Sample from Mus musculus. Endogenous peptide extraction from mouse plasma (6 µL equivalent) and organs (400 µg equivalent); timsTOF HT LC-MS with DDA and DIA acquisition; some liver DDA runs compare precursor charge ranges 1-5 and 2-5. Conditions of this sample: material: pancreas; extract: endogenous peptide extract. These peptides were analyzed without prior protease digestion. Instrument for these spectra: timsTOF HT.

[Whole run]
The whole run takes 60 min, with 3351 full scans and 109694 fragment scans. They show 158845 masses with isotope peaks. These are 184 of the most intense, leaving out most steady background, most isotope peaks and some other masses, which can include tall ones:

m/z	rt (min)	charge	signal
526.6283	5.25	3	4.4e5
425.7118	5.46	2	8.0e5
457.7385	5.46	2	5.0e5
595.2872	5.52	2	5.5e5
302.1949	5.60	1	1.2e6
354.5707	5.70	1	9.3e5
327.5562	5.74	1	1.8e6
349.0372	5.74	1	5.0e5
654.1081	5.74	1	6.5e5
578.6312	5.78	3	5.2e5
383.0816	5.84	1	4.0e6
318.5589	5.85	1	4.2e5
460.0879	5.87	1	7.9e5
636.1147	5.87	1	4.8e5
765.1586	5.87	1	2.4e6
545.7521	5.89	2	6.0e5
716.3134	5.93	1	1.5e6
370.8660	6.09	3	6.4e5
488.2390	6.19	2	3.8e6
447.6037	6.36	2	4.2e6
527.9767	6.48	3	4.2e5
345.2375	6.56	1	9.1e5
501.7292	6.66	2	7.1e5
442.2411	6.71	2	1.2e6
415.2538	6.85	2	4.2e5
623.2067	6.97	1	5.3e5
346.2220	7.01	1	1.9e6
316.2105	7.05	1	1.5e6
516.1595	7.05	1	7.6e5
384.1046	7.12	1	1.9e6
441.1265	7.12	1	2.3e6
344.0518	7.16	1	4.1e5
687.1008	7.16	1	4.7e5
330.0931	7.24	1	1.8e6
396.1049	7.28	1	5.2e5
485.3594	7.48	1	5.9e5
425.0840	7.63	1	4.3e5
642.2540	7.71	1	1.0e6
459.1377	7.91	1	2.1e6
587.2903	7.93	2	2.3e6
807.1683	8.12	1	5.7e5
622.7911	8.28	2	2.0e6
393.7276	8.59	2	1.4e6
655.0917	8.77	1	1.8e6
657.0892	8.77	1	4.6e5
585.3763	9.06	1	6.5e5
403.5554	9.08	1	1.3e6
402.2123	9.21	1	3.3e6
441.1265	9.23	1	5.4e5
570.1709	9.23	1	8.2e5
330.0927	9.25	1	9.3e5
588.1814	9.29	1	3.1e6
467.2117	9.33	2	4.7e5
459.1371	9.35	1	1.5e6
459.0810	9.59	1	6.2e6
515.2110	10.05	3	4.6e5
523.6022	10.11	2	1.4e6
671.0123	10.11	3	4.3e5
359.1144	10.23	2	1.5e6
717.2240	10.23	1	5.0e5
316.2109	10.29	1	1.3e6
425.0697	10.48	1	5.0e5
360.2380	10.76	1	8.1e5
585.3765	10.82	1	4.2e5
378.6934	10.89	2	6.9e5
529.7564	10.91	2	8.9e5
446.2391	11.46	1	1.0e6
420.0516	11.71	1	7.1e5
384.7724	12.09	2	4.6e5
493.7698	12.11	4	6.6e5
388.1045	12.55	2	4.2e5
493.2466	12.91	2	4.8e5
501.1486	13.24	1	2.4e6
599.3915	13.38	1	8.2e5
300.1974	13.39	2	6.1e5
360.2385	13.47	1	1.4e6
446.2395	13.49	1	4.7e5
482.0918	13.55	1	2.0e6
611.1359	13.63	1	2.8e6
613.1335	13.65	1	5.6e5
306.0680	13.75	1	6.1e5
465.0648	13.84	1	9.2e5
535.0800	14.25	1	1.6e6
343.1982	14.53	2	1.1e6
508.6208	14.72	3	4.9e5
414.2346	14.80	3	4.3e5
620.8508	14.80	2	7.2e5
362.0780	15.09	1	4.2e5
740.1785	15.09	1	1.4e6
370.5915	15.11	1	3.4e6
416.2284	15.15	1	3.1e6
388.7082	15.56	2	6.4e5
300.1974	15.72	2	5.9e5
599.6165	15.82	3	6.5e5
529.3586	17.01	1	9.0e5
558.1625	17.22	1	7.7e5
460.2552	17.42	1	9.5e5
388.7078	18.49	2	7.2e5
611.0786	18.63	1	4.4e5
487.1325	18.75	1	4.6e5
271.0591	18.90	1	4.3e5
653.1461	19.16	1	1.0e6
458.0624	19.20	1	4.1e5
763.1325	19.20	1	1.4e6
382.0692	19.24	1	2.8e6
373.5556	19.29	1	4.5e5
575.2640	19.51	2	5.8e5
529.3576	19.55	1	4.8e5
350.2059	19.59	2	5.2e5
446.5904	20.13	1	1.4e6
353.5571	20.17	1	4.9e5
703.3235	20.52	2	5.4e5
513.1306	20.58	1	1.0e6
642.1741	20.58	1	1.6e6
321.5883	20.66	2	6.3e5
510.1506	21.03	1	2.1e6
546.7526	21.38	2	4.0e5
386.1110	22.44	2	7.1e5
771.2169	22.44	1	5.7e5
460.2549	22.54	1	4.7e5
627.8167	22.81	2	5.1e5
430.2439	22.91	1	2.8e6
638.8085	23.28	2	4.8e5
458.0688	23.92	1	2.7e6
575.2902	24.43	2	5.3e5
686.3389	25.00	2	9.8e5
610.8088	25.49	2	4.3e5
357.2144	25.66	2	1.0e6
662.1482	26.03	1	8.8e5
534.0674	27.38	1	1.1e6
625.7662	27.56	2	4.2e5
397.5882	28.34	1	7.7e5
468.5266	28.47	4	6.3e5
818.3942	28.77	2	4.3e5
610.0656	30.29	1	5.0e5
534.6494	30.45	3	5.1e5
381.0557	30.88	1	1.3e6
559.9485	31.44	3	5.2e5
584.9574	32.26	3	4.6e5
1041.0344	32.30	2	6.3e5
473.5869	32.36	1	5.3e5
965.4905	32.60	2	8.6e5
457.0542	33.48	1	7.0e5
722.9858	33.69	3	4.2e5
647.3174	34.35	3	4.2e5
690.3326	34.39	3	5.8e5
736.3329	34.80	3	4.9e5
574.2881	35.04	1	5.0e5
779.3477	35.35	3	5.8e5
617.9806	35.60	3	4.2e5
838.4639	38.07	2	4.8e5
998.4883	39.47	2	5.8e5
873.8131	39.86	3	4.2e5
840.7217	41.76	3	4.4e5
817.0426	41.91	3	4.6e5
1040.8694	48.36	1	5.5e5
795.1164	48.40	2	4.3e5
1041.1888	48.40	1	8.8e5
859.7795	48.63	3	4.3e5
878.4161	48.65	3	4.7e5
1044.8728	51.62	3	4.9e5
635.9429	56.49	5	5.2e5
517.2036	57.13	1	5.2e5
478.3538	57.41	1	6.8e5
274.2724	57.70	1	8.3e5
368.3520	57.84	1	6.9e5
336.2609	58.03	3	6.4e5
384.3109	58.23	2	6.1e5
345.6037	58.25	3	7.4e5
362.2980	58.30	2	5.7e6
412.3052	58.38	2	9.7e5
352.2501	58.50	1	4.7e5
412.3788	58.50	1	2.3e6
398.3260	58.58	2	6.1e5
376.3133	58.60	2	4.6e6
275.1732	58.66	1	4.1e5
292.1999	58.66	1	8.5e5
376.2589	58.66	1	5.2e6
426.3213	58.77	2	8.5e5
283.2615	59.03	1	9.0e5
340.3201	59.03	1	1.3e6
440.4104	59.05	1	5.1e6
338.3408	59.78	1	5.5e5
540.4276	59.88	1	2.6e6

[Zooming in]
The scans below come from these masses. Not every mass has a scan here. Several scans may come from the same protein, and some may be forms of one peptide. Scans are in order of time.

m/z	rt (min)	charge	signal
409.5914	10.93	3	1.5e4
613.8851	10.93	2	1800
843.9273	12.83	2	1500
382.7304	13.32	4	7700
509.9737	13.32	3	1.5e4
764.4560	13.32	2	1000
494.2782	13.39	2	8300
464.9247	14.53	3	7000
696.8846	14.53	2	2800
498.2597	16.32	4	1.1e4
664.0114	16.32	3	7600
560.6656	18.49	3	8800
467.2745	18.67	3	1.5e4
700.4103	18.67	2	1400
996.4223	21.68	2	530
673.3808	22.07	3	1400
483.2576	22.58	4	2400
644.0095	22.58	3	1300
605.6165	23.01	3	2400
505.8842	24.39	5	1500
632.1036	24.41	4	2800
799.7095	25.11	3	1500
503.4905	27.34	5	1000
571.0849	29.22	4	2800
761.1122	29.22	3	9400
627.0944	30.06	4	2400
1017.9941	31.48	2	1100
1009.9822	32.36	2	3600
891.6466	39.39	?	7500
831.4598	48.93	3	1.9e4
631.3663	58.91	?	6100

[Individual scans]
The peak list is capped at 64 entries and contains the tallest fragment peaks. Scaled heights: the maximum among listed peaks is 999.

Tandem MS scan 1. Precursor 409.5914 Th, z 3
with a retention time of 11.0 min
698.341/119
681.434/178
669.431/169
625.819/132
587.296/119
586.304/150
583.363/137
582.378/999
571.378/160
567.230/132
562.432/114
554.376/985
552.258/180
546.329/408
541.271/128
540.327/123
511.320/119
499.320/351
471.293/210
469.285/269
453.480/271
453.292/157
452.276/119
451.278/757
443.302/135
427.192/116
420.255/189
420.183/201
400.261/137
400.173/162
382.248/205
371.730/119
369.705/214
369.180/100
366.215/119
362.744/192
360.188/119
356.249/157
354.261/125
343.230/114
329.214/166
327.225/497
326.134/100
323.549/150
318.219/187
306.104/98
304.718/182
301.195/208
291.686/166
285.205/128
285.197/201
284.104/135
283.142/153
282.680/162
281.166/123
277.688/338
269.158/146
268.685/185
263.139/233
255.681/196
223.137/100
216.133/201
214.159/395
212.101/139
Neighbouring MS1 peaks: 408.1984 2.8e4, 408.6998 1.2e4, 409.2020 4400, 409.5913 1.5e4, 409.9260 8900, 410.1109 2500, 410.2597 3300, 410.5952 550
Match: RKPSLVASKLAG
Estimated probability: 90%
Assignments:
ion	m/z
b5-H2O^2	282.680
b2	285.205
b5^2	291.686
internal-SKL	329.214
a3	354.261
b3	382.248
b8^2	420.255
b4-H2O	451.278
b4	469.285
y6	546.329
a5	554.376
b5	582.378
b6	681.434

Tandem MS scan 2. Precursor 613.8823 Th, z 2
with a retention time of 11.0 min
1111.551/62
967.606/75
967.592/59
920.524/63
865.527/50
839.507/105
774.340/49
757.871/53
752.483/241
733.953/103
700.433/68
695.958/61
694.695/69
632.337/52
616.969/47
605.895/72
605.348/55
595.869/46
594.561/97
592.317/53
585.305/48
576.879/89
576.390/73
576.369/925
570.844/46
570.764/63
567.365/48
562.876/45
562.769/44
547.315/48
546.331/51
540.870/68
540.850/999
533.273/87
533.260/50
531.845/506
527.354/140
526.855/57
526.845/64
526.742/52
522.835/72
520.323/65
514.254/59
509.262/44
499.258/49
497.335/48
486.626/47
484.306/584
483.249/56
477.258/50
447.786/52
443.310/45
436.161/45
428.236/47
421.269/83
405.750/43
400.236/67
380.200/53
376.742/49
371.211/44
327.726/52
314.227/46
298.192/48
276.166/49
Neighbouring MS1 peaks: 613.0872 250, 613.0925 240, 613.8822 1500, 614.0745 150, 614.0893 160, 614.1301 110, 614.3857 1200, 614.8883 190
Match: RKPSLVASKLAG
Estimated probability: 99%
Assignments:
ion	m/z
b7^2	376.742
b9^2	484.306
b10-H2O^2	531.845
b10^2	540.850
y6	546.331
b11-H2O^2	567.365
b11^2	576.369
b7	752.483
b8	839.507
b9	967.606

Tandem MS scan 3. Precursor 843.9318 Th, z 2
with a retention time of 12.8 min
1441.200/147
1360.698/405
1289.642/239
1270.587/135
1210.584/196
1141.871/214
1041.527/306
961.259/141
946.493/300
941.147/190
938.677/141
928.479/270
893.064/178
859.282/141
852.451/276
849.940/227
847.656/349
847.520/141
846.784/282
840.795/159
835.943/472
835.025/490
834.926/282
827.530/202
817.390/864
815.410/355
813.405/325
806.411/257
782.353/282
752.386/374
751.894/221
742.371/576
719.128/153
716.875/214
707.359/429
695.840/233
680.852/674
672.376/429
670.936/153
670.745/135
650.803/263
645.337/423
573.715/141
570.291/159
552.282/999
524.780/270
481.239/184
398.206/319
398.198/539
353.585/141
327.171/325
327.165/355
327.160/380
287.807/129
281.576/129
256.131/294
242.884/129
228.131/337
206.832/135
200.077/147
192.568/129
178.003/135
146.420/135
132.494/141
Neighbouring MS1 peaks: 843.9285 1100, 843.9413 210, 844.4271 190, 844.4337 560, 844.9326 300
Match: [Acetyl]-AAAAATAATKGNGGGSGRVG
Estimated probability: 90%
Assignments:
ion	m/z
a3	228.131
b3	256.131
b4	327.165
b5	398.206
b6-H2O	481.239
b7-H2O	552.282
b7	570.291
y15^2	645.337
y16^2	680.852
y17-H2O^2	707.359
b9	742.371
y18^2	751.894
b19^2	806.411
y10	817.390
prec-H2O^2	834.926
b10-H2O	852.451
b12	1041.527
y15	1289.642
y16	1360.698

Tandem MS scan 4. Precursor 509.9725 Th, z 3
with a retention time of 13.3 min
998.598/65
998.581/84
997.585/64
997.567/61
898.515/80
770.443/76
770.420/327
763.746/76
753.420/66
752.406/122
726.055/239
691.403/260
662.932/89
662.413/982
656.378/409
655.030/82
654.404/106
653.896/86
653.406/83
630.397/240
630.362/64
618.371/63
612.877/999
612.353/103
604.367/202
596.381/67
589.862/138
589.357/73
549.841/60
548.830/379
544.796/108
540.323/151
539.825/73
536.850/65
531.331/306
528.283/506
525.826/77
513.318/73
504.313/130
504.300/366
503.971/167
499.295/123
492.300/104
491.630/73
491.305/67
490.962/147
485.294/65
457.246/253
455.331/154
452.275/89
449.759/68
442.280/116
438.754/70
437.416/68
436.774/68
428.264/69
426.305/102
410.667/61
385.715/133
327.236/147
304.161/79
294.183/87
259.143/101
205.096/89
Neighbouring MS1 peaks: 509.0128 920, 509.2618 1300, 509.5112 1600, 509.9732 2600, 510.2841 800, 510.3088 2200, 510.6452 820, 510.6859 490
Match: GFVKVVKNKAYFK
Estimated probability: 99%
Assignments:
ion	m/z
b2	205.096
y2	294.183
b3	304.161
y6^2	385.715
internal-VKVV	426.305
b8-NH3^2	428.264
b8^2	436.774
internal-KNKA	442.280
y7^2	449.759
internal-KVVK	455.331
y3	457.246
b9-NH3^2	492.300
y8^2	499.295
prec-H2O^3	503.971
prec-NH3^3	504.300
b5-H2O	513.318
y4	528.283
b5	531.331
y9-NH3^2	540.323
y9^2	548.830
y10-NH3^2	604.367
y10^2	612.877
b6	630.397
y11-NH3^2	653.896
y5	656.378
y11^2	662.413
b12^2	691.403
y6	770.420
y7	898.515
y8	997.585

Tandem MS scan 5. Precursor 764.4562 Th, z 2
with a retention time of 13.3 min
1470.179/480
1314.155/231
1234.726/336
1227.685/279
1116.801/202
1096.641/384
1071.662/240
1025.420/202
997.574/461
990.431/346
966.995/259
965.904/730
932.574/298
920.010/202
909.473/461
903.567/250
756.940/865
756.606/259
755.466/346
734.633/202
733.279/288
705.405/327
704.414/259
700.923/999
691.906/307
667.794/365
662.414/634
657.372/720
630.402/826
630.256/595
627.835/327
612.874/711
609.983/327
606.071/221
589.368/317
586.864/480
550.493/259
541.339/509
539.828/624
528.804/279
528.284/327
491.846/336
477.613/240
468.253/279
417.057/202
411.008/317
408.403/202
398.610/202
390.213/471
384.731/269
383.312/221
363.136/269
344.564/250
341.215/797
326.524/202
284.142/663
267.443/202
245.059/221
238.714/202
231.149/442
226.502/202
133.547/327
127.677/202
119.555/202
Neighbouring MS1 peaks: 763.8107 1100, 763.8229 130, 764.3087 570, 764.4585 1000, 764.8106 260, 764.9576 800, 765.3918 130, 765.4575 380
The same neutral mass as scan 4, at another charge and at about the same time. The peaks in common include scan 4's b6, y4, y8, y10^2 and y11^2.
Match: GFVKVVKNKAYFK
Estimated probability: 99%
Assignments:
ion	m/z
y4	528.284
y10^2	612.874
b6	630.402
y11^2	662.414
y8	997.574
b10	1071.662
y9	1096.641
b11	1234.726

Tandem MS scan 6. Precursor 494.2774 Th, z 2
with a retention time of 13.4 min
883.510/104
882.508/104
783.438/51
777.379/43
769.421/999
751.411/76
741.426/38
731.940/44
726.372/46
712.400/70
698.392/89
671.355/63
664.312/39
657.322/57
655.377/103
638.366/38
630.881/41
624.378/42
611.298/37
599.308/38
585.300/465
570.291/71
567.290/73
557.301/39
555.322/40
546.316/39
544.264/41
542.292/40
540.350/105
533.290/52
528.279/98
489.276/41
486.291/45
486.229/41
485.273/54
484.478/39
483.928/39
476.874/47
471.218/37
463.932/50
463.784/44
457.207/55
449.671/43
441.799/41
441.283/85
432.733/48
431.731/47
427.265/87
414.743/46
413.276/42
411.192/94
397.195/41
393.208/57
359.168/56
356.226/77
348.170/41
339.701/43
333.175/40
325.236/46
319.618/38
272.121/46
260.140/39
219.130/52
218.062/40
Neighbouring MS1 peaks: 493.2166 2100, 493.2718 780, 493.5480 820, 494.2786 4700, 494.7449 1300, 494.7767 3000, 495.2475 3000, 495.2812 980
Match: ALKGAVDGGLS
Estimated probability: 99%
Assignments:
ion	m/z
y4	333.175
y9-H2O^2	393.208
b5	441.283
prec-H2O^2	485.273
b6	540.350
b7	655.377
y8-H2O	657.322
b8	712.400
a9	741.426
b9-H2O	751.411
b9	769.421
b10	882.508
b10 13C	883.510

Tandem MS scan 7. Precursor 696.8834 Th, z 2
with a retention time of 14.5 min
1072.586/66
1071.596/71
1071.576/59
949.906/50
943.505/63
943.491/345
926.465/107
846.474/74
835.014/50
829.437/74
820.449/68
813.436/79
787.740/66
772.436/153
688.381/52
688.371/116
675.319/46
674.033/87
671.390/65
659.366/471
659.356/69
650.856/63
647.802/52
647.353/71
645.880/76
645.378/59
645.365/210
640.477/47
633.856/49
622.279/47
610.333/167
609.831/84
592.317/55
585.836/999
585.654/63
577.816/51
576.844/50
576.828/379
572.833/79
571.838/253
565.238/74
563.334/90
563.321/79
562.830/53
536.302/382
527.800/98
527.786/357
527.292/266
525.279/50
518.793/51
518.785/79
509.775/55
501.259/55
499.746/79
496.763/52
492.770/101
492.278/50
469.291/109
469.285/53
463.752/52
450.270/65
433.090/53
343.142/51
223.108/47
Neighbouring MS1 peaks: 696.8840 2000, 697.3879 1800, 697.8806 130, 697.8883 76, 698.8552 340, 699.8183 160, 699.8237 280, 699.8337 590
Match: AGLARTTTGNKVFG
Estimated probability: 99%
Assignments:
ion	m/z
y2	223.108
y4	450.270
b5	469.291
b11-H2O^2	527.292
b11-NH3^2	527.786
b11^2	536.302
b12-H2O^2	576.828
b12^2	585.836
b13-NH3^2	650.856
b13^2	659.366
b7	671.390
prec-NH3^2	688.371
b8	772.436
b9	829.437
b10-NH3	926.465
b10	943.491
b11	1071.596

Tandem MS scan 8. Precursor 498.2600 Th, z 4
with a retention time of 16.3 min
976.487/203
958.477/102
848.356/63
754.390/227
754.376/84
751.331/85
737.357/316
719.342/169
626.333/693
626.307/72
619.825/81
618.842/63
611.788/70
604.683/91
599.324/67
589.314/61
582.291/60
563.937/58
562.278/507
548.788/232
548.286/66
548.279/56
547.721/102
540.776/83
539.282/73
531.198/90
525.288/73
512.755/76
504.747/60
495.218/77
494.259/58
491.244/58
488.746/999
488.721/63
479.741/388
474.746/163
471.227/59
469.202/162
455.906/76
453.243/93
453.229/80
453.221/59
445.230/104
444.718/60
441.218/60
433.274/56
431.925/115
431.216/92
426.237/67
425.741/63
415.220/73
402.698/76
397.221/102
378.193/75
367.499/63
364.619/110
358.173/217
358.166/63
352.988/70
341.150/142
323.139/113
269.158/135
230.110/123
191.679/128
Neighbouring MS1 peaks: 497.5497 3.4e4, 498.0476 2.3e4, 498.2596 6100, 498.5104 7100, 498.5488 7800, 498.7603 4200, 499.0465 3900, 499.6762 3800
Match: PKPHSEAGTAFIQTQQLH
Estimated probability: 99%
Assignments:
ion	m/z
y2	269.158
internal-QTQ	358.173
y3	397.221
b8^2	402.698
b9-NH3^2	444.718
b9^2	453.229
b10-H2O^2	479.741
b10^2	488.746
y4	525.288
b11^2	562.278
y5	626.333
y6-NH3	737.357
y6	754.390
b10-H2O	958.477
b10	976.487

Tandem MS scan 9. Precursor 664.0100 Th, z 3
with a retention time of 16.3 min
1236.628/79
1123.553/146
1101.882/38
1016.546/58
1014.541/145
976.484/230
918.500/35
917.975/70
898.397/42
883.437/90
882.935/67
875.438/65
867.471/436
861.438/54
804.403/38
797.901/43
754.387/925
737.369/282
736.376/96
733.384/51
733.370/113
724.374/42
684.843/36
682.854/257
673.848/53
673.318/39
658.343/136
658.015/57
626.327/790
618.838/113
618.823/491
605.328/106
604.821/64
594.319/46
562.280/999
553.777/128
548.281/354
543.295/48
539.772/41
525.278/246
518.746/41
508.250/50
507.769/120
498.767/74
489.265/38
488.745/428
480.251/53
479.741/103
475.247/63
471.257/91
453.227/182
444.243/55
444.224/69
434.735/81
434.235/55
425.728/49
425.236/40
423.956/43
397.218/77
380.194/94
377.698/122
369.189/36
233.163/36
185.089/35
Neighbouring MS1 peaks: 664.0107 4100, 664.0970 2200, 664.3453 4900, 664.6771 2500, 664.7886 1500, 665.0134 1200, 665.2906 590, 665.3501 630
Same neutral mass as scan 8, in a different charge state and at about the same time. The peaks in common include that scan's b9^2, b10, b10^2, b11^2, y3, y4, y5 and y6.
Match: PKPHSEAGTAFIQTQQLH
Estimated probability: 99%
Assignments:
ion	m/z
y6-NH3^2	369.189
y6^2	377.698
y3-NH3	380.194
y3	397.218
y7-H2O^2	425.236
y7-NH3^2	425.728
y7^2	434.235
b9-H2O^2	444.224
b9^2	453.227
internal-IQTQ	471.257
b10-H2O^2	479.741
b10^2	488.745
y8-H2O^2	498.767
y8^2	507.769
y4-NH3	508.250
y4	525.278
y9^2	543.295
b11-NH3^2	553.777
b11^2	562.280
b12^2	618.823
y5	626.327
prec-H2O^3	658.015
prec-NH3^3	658.343
b13-H2O^2	673.848
b13^2	682.854
b14-H2O^2	724.374
b14^2	733.370
y6-H2O	736.376
y6-NH3	737.369
y6	754.387
b8	804.403
b16^2	861.438
y7	867.471
y16^2	882.935
y16^2 13C	883.437
b17^2	917.975
b10	976.484
y8	1014.541
b11	1123.553
b12	1236.628

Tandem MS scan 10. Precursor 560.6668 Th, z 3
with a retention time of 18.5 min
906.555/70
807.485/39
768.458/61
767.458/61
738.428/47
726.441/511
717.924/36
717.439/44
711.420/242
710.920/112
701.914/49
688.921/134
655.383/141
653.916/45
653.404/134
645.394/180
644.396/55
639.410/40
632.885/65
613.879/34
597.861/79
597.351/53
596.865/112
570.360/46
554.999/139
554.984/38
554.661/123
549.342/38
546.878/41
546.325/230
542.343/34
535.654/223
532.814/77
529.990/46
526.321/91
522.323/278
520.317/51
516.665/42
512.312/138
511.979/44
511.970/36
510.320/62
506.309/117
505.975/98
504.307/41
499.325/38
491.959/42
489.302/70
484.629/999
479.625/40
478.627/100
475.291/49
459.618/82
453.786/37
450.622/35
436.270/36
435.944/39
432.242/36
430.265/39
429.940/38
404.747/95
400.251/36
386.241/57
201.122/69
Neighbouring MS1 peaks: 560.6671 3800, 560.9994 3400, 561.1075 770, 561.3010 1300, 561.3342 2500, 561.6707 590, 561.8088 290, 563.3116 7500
Compared with scan 2, the neutral mass is about 453.23 Da heavier. The peaks in common include that scan's y6. Shifted by that mass, divided by the ion's charge: that scan's b9^2 to 710.920 (b13^2 here), b10^2 to 767.458 (b14^2 here).
Match: DLPQRKPSLVASKLAG
Estimated probability: 99%
Assignments:
ion	m/z
a2	201.122
internal-VASK	386.241
y5	475.291
y14^3	484.629
internal-PQRK	510.320
y15^3	522.323
y6	546.325
prec-H2O^3	554.661
prec-NH3^3	554.984
prec-H2O^3 13C	554.999
y12^2	613.879
y7	645.394
b13-H2O^2	701.914
b13^2	710.920
y14-H2O^2	717.439
y14-NH3^2	717.924
y14^2	726.441
b6	738.428
b14^2	767.458

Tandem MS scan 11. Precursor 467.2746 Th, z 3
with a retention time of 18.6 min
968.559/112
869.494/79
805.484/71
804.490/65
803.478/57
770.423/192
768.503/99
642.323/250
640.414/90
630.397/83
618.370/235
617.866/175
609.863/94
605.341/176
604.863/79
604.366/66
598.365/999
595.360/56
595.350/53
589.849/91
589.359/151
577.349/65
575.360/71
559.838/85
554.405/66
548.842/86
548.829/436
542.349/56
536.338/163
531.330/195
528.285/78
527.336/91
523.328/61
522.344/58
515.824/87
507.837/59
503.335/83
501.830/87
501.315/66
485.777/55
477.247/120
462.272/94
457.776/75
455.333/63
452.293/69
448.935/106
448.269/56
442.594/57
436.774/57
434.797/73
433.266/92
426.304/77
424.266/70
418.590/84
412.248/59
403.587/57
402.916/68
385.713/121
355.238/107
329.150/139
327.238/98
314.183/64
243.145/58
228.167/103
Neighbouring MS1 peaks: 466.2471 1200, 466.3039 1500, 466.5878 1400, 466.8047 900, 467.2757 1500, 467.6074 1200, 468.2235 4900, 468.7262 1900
Against scan 4, this peptide measures about 128.09 Da lighter. Recurring here: scan 4's b5, b6 and b8^2. Shifted by that mass, divided by the ion's charge: scan 4's y3 to 329.150 (y2 here), y5 to 528.285 (y4 here), y6 to 642.323 (y5 here), y7 to 770.423 (y6 here), y7^2 to 385.713 (y6^2 here).
Match: GFVKVVKNKAYF
Estimated probability: 99%
Assignments:
ion	m/z
internal-KN	243.145
internal-NKA	314.183
internal-VKV	327.238
y2	329.150
y6^2	385.713
b8^2	436.774
y11^3	448.269
internal-KVVK	455.333
internal-NKAY	477.247
a5	503.335
b10-H2O^2	527.336
y4	528.285
b5	531.330
b10^2	536.338
y9^2	548.829
y10-NH3^2	589.849
y10^2	598.365
b11^2	617.866
b11^2 13C	618.370
b6	630.397
y5	642.323
y6	770.423
y7	869.494
y8	968.559

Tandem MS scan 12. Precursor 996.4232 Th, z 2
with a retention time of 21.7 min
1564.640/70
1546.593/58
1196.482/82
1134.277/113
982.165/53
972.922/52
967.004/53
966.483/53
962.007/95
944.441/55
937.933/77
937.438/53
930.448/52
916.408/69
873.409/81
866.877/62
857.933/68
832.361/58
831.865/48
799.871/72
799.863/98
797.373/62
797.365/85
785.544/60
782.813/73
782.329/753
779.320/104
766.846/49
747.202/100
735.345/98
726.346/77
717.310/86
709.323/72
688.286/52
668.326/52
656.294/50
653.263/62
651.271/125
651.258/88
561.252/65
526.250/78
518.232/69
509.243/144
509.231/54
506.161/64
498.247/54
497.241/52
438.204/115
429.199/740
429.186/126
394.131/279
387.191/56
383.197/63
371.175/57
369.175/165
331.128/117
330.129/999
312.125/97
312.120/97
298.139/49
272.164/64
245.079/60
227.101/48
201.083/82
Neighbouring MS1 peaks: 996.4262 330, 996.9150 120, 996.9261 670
Match: [Acetyl]-SAEVPEAASAEEQKEMED
Estimated probability: 90%
Assignments:
ion	m/z
internal-PE	227.101
y2-H2O	245.079
internal-PEA	298.139
b3-H2O	312.120
b3	330.129
internal-PEAA	369.175
y3	394.131
b4	429.199
internal-KEME	518.232
b5	526.250
y5	651.271
b14-H2O^2	726.346
b14^2	735.345
y6	779.320
y14^2	782.329
b8	797.365
b15^2	799.863
y15^2	831.865
y15^2 13C	832.361
b10-H2O	937.438
y14-NH3	1546.593

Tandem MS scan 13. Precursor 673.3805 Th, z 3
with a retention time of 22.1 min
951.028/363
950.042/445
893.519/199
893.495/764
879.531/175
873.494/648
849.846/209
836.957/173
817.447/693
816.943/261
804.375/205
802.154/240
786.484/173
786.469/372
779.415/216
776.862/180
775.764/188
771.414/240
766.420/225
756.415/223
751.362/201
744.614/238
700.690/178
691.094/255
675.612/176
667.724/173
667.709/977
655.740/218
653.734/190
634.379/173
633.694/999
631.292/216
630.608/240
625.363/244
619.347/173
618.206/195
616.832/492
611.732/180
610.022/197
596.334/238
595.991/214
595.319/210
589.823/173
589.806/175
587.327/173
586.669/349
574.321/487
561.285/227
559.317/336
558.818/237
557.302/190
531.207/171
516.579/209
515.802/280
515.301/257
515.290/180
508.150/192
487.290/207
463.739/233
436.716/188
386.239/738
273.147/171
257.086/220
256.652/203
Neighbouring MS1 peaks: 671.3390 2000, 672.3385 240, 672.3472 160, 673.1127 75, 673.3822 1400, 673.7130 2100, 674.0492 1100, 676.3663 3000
Match: SGKITSIVKDSSAARNGLLT
Estimated probability: 99%
Assignments:
ion	m/z
b4	386.239
b5	487.290
b10^2	515.301
b10^2 13C	515.802
b6-NH3	557.302
b11^2	558.818
b6	574.321
y12^2	616.832
y18^3	625.363
prec-NH3^3	667.709
y15^2	766.420
b8	786.469
y16^2	816.943
b17^2	836.957
y17^2	873.494
b18^2	893.495
b19^2	950.042

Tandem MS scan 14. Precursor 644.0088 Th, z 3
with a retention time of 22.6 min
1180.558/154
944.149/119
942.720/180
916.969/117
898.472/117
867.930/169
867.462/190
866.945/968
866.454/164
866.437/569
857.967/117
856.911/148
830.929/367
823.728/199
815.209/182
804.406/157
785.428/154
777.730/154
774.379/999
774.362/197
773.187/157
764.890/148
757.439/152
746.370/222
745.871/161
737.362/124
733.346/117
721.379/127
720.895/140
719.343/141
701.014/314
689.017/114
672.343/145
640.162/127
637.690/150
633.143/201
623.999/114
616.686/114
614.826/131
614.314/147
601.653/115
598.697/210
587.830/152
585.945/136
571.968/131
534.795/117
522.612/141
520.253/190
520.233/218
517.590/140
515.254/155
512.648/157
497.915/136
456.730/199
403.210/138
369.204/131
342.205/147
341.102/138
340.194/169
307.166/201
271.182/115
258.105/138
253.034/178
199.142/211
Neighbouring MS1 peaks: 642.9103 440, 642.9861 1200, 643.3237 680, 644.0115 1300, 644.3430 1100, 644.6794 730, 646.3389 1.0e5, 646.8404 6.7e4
Match: VVALGPGGVSMDEKKKEW
Estimated probability: 90%
Assignments:
ion	m/z
b2	199.142
y13-NH3^2	737.362
y13^2	745.871
y13^2 13C	746.370
y14^2	774.379
y15^2	830.929
y16^2	866.437
y16^2 13C	866.945
y9	1180.558

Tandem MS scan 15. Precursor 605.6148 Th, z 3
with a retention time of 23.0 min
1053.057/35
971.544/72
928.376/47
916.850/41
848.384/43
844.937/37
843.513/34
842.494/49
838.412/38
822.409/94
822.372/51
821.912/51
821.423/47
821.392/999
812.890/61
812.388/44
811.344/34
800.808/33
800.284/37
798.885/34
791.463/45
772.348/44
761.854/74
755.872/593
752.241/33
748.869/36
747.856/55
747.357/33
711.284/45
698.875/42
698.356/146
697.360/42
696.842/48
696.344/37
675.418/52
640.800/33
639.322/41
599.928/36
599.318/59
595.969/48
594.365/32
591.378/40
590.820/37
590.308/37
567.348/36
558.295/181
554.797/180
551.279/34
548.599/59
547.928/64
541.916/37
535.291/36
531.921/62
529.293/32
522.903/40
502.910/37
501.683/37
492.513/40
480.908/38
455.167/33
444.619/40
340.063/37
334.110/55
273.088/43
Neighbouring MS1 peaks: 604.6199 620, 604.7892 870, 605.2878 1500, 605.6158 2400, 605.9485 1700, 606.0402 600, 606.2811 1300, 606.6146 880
Match: [Acetyl]-MMDSEAHEKRPPMLT
Estimated probability: 99%
Assignments:
ion	m/z
y14^3	547.928
y9^2	554.797
y5	558.295
y10^2	590.308
prec-NH3^3	599.928
y6-NH3	697.360
y12^2	698.356
y13-NH3^2	747.357
y13-NH3^2 13C	747.856
y13^2	755.872
y14-H2O^2	812.388
y14-NH3^2	812.890
y14^2	821.392
y7	842.494
b14^2	848.384
y8	971.544

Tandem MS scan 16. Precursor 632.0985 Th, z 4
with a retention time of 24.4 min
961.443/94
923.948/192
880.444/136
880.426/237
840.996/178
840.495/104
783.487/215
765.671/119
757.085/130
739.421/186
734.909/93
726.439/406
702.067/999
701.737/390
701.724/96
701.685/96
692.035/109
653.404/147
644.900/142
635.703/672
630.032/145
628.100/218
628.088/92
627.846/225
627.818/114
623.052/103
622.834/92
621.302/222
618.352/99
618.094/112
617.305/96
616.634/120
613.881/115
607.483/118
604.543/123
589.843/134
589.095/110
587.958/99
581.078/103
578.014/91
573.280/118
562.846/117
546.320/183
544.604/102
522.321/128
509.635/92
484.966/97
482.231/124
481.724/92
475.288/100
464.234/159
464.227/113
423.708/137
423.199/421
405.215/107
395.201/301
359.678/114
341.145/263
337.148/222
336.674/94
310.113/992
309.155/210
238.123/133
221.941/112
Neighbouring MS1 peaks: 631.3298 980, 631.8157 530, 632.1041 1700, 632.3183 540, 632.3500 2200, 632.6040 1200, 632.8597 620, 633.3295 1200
Relative to scan 10, this peptide measures about 845.39 Da heavier. The peaks in common include that scan's y5, y6, y12^2, y14^2 and y15^3.
Match: GDHIPTPQDLPQRKPSLVASKLAG
Estimated probability: 90%
Assignments:
ion	m/z
b3	310.113
internal-PQD	341.145
b7^2	359.678
a4	395.201
b4	423.199
b8^2	423.708
y5	475.288
y15^3	522.321
y6	546.320
y12^2	613.881
b6	621.302
prec-NH3^4	627.846
prec-NH3^4 13C	628.100
y18^3	635.703
y20^3	701.737
y14^2	726.439
y21^3	739.421
y16^2	840.495
y16^2 13C	840.996
b9	961.443

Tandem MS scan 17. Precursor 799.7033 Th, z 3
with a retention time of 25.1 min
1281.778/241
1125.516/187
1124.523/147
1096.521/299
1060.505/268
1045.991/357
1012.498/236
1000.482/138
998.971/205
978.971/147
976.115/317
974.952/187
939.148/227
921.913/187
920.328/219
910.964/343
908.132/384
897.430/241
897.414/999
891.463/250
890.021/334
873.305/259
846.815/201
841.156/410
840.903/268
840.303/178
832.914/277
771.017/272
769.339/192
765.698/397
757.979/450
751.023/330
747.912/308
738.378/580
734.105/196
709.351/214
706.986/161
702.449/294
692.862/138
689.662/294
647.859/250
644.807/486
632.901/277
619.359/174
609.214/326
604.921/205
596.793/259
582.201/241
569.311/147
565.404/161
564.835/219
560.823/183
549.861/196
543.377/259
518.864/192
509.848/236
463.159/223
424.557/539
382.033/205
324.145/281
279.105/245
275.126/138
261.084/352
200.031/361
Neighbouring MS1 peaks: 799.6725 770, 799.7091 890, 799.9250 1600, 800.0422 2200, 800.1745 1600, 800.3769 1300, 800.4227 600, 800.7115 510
Match: not identified

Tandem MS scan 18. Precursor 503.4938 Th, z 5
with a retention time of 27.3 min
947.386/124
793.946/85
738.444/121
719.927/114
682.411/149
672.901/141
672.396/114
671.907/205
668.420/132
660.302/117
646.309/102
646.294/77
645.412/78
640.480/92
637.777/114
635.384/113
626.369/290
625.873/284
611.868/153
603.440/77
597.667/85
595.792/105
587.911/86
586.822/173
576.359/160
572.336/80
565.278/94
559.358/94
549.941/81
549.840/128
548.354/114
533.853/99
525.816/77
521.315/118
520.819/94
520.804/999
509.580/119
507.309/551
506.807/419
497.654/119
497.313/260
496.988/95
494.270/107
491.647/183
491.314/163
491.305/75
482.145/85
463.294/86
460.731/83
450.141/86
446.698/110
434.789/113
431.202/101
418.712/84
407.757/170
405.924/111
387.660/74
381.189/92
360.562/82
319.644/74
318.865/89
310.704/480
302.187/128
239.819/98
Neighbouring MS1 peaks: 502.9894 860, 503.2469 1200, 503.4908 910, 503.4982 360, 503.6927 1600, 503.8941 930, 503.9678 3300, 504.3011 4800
Match: RLPRPPPPEMPESLKKKLGLTE
Estimated probability: 60%
Not ruled out: none of these [40%]
Assignments:
ion	m/z
b6^3	239.819
b5-NH3^2	302.187
b5^2	310.704
b7^2	407.757
b9^2	520.804
y10-H2O^2	549.840
y12^2	671.907

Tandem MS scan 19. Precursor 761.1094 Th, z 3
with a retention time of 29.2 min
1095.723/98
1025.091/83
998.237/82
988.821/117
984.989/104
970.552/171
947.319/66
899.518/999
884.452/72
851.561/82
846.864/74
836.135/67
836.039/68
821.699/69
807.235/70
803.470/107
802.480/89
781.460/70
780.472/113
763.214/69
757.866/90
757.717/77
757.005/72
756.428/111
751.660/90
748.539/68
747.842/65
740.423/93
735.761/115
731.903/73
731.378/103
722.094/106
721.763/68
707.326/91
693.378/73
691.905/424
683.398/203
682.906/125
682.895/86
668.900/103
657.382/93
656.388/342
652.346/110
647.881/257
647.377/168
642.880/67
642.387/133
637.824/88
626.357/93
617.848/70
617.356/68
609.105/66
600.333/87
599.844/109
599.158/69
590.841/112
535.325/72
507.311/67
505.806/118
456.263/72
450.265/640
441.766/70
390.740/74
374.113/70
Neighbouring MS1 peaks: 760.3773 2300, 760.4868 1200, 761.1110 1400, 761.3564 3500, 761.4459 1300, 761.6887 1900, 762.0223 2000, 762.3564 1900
Match: RVKLESPTVSTLAPPSSGKLLT
Estimated probability: 90%
Assignments:
ion	m/z
y9^2	450.265
b8^2	456.263
b9^2	505.806
b11-H2O^2	590.841
b11^2	599.844
b12-H2O^2	647.377
b12-NH3^2	647.881
b12^2	656.388
b13-H2O^2	682.895
b13-NH3^2	683.398
b13^2	691.905
b14-NH3^2	731.903
b14^2	740.423
y8	802.480
y9	899.518
y10	970.552
b20^2	1025.091

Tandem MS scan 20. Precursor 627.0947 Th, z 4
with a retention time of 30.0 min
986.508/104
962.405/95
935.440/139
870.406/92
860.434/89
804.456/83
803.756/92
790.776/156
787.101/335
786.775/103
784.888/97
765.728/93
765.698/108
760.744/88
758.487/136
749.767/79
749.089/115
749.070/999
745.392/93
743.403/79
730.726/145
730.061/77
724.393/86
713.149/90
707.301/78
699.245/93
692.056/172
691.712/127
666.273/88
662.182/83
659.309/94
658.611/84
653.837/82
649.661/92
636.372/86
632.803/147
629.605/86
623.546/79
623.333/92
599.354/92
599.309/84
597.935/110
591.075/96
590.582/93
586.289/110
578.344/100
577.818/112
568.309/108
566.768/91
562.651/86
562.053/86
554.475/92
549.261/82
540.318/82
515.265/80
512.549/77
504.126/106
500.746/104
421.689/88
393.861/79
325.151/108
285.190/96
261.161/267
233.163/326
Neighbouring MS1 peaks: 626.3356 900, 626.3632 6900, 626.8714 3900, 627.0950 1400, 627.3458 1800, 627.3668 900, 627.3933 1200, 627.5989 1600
Match: unassigned

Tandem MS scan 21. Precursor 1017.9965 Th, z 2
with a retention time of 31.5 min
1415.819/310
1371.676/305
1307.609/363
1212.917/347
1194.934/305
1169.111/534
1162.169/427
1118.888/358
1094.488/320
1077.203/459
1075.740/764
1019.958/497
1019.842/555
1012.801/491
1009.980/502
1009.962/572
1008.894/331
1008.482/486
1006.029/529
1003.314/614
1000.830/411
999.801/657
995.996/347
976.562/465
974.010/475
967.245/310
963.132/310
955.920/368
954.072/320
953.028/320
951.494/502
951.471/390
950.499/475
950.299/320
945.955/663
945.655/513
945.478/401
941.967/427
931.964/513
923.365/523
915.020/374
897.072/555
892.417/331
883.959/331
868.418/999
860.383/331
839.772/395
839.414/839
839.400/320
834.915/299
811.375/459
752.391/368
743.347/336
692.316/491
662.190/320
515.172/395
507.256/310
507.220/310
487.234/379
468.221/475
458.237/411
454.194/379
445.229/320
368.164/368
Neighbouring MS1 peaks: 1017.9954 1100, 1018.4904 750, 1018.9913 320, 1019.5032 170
Match: EGLWEIENNPTVKASGYQ
Estimated probability: 90%
Assignments:
ion	m/z
y4	454.194
b4-H2O	468.221
y5-H2O	507.220
y7	752.391
b15^2	834.915
b7-H2O	839.400
y15^2	868.418
y9	950.499
y12	1307.609

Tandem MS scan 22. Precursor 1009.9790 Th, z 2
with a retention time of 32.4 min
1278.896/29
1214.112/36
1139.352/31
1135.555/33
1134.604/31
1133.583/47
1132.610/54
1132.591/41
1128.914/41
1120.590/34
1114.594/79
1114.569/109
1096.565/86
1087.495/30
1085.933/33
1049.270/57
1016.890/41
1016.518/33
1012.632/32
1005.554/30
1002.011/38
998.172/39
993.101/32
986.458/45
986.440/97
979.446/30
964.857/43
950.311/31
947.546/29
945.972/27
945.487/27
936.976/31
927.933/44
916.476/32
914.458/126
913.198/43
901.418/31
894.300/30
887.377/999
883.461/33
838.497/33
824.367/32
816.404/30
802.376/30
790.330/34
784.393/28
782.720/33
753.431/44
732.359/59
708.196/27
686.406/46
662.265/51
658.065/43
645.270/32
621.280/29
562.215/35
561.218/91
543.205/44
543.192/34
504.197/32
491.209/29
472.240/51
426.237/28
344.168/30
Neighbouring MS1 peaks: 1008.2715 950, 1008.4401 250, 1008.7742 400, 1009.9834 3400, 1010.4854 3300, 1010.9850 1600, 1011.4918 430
Match: SLPTYEQLTVPQTGPDEGS
Estimated probability: 90%
Assignments:
ion	m/z
internal-TVPQ	426.237
internal-EQLT	472.240
y5	504.197
y6-H2O	543.205
y6	561.218
y7	662.265
internal-PTYEQL	732.359
y8	790.330
y9	887.377
b8-H2O	914.458
y10	986.440
y11	1087.495
b10-H2O	1114.569
b10	1132.591

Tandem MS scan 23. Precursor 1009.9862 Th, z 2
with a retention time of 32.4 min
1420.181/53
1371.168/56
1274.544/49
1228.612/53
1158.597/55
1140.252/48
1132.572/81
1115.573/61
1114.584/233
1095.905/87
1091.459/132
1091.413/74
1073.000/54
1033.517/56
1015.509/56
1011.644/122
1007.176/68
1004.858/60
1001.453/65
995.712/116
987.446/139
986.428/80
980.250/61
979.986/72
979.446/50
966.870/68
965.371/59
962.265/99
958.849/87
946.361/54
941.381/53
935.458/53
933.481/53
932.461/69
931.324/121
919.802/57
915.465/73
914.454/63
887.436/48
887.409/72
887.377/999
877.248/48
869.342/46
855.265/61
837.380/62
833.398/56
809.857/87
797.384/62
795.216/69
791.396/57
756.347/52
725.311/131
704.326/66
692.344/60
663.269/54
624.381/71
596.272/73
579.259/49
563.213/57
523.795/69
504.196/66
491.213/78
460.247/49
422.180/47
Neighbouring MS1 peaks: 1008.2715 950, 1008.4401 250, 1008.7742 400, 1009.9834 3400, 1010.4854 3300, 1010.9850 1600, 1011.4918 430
Same precursor as scan 22 and at about the same time. The peaks in common include scan 22's b10, y5, y9 and y10.
Match: SLPTYEQLTVPQTGPDEGS
Estimated probability: 60%
Not ruled out: none of these [40%]
Assignments:
ion	m/z
internal-PTYE	491.213
y5	504.196
y9-H2O	869.342
y9	887.377
b8-H2O	914.454
b8-H2O 13C	915.465
b8	932.461
y10	986.428
prec-NH3^2	1001.453
b9-H2O	1015.509
b9	1033.517
b10-H2O	1114.584
b10-NH3	1115.573
b10	1132.572

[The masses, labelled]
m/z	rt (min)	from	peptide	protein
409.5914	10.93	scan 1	RKPSLVASKLAG	Arpp19
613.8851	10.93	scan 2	RKPSLVASKLAG	Arpp19
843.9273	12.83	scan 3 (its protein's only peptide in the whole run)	[Acetyl]-AAAAATAATKGNGGGSGRVG	Hacd2 (rests on one peptide)
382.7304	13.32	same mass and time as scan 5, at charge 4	GFVKVVKNKAYFK	Rpl5
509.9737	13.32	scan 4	GFVKVVKNKAYFK	Rpl5
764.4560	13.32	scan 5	GFVKVVKNKAYFK	Rpl5
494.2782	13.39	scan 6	ALKGAVDGGLS	Rpl5
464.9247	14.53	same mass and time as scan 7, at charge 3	AGLARTTTGNKVFG	Rpl5
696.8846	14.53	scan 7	AGLARTTTGNKVFG	Rpl5
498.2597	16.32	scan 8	PKPHSEAGTAFIQTQQLH	Pkm
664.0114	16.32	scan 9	PKPHSEAGTAFIQTQQLH	Pkm
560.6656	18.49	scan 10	DLPQRKPSLVASKLAG	Arpp19
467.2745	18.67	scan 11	GFVKVVKNKAYF	Rpl5
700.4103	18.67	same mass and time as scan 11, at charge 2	GFVKVVKNKAYF	Rpl5
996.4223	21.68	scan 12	[Acetyl]-SAEVPEAASAEEQKEMED	Arpp19
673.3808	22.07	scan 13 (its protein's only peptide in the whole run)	SGKITSIVKDSSAARNGLLT	Sdcbp (rests on one peptide)
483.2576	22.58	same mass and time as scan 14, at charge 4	VVALGPGGVSMDEKKKEW	Surf4
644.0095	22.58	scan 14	VVALGPGGVSMDEKKKEW	Surf4
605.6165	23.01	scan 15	[Acetyl]-MMDSEAHEKRPPMLT	Slc25a51
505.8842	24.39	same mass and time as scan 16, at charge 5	GDHIPTPQDLPQRKPSLVASKLAG	Arpp19
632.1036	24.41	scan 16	GDHIPTPQDLPQRKPSLVASKLAG	Arpp19
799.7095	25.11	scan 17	unknown	-
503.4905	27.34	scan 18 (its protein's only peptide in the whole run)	RLPRPPPPEMPESLKKKLGLTE (uncertain)	Slc25a3, if the peptide is right (rests on one peptide)
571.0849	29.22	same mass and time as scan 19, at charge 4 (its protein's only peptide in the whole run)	RVKLESPTVSTLAPPSSGKLLT	Pycr2 (rests on one peptide)
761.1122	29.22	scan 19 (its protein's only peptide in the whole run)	RVKLESPTVSTLAPPSSGKLLT	Pycr2 (rests on one peptide)
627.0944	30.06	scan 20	unknown	-
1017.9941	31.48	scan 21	EGLWEIENNPTVKASGYQ	Hdgf
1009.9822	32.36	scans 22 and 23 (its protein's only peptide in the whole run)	SLPTYEQLTVPQTGPDEGS	Kcnq1 (rests on one peptide)
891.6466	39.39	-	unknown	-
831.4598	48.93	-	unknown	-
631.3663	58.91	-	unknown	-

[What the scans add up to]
- Scans 1, 2, 10, 12 and 16: 4 peptides of cAMP-regulated phosphoprotein 19 (Arpp19, P56212). These scans cover residues 2-19 and 89-112 of its 112 residues.
- Scans 4, 5, 6, 7 and 11: 4 peptides of Large ribosomal subunit protein uL18 (Rpl5, P47962). These scans cover residues 2-14 and 148-172 of its 297 residues.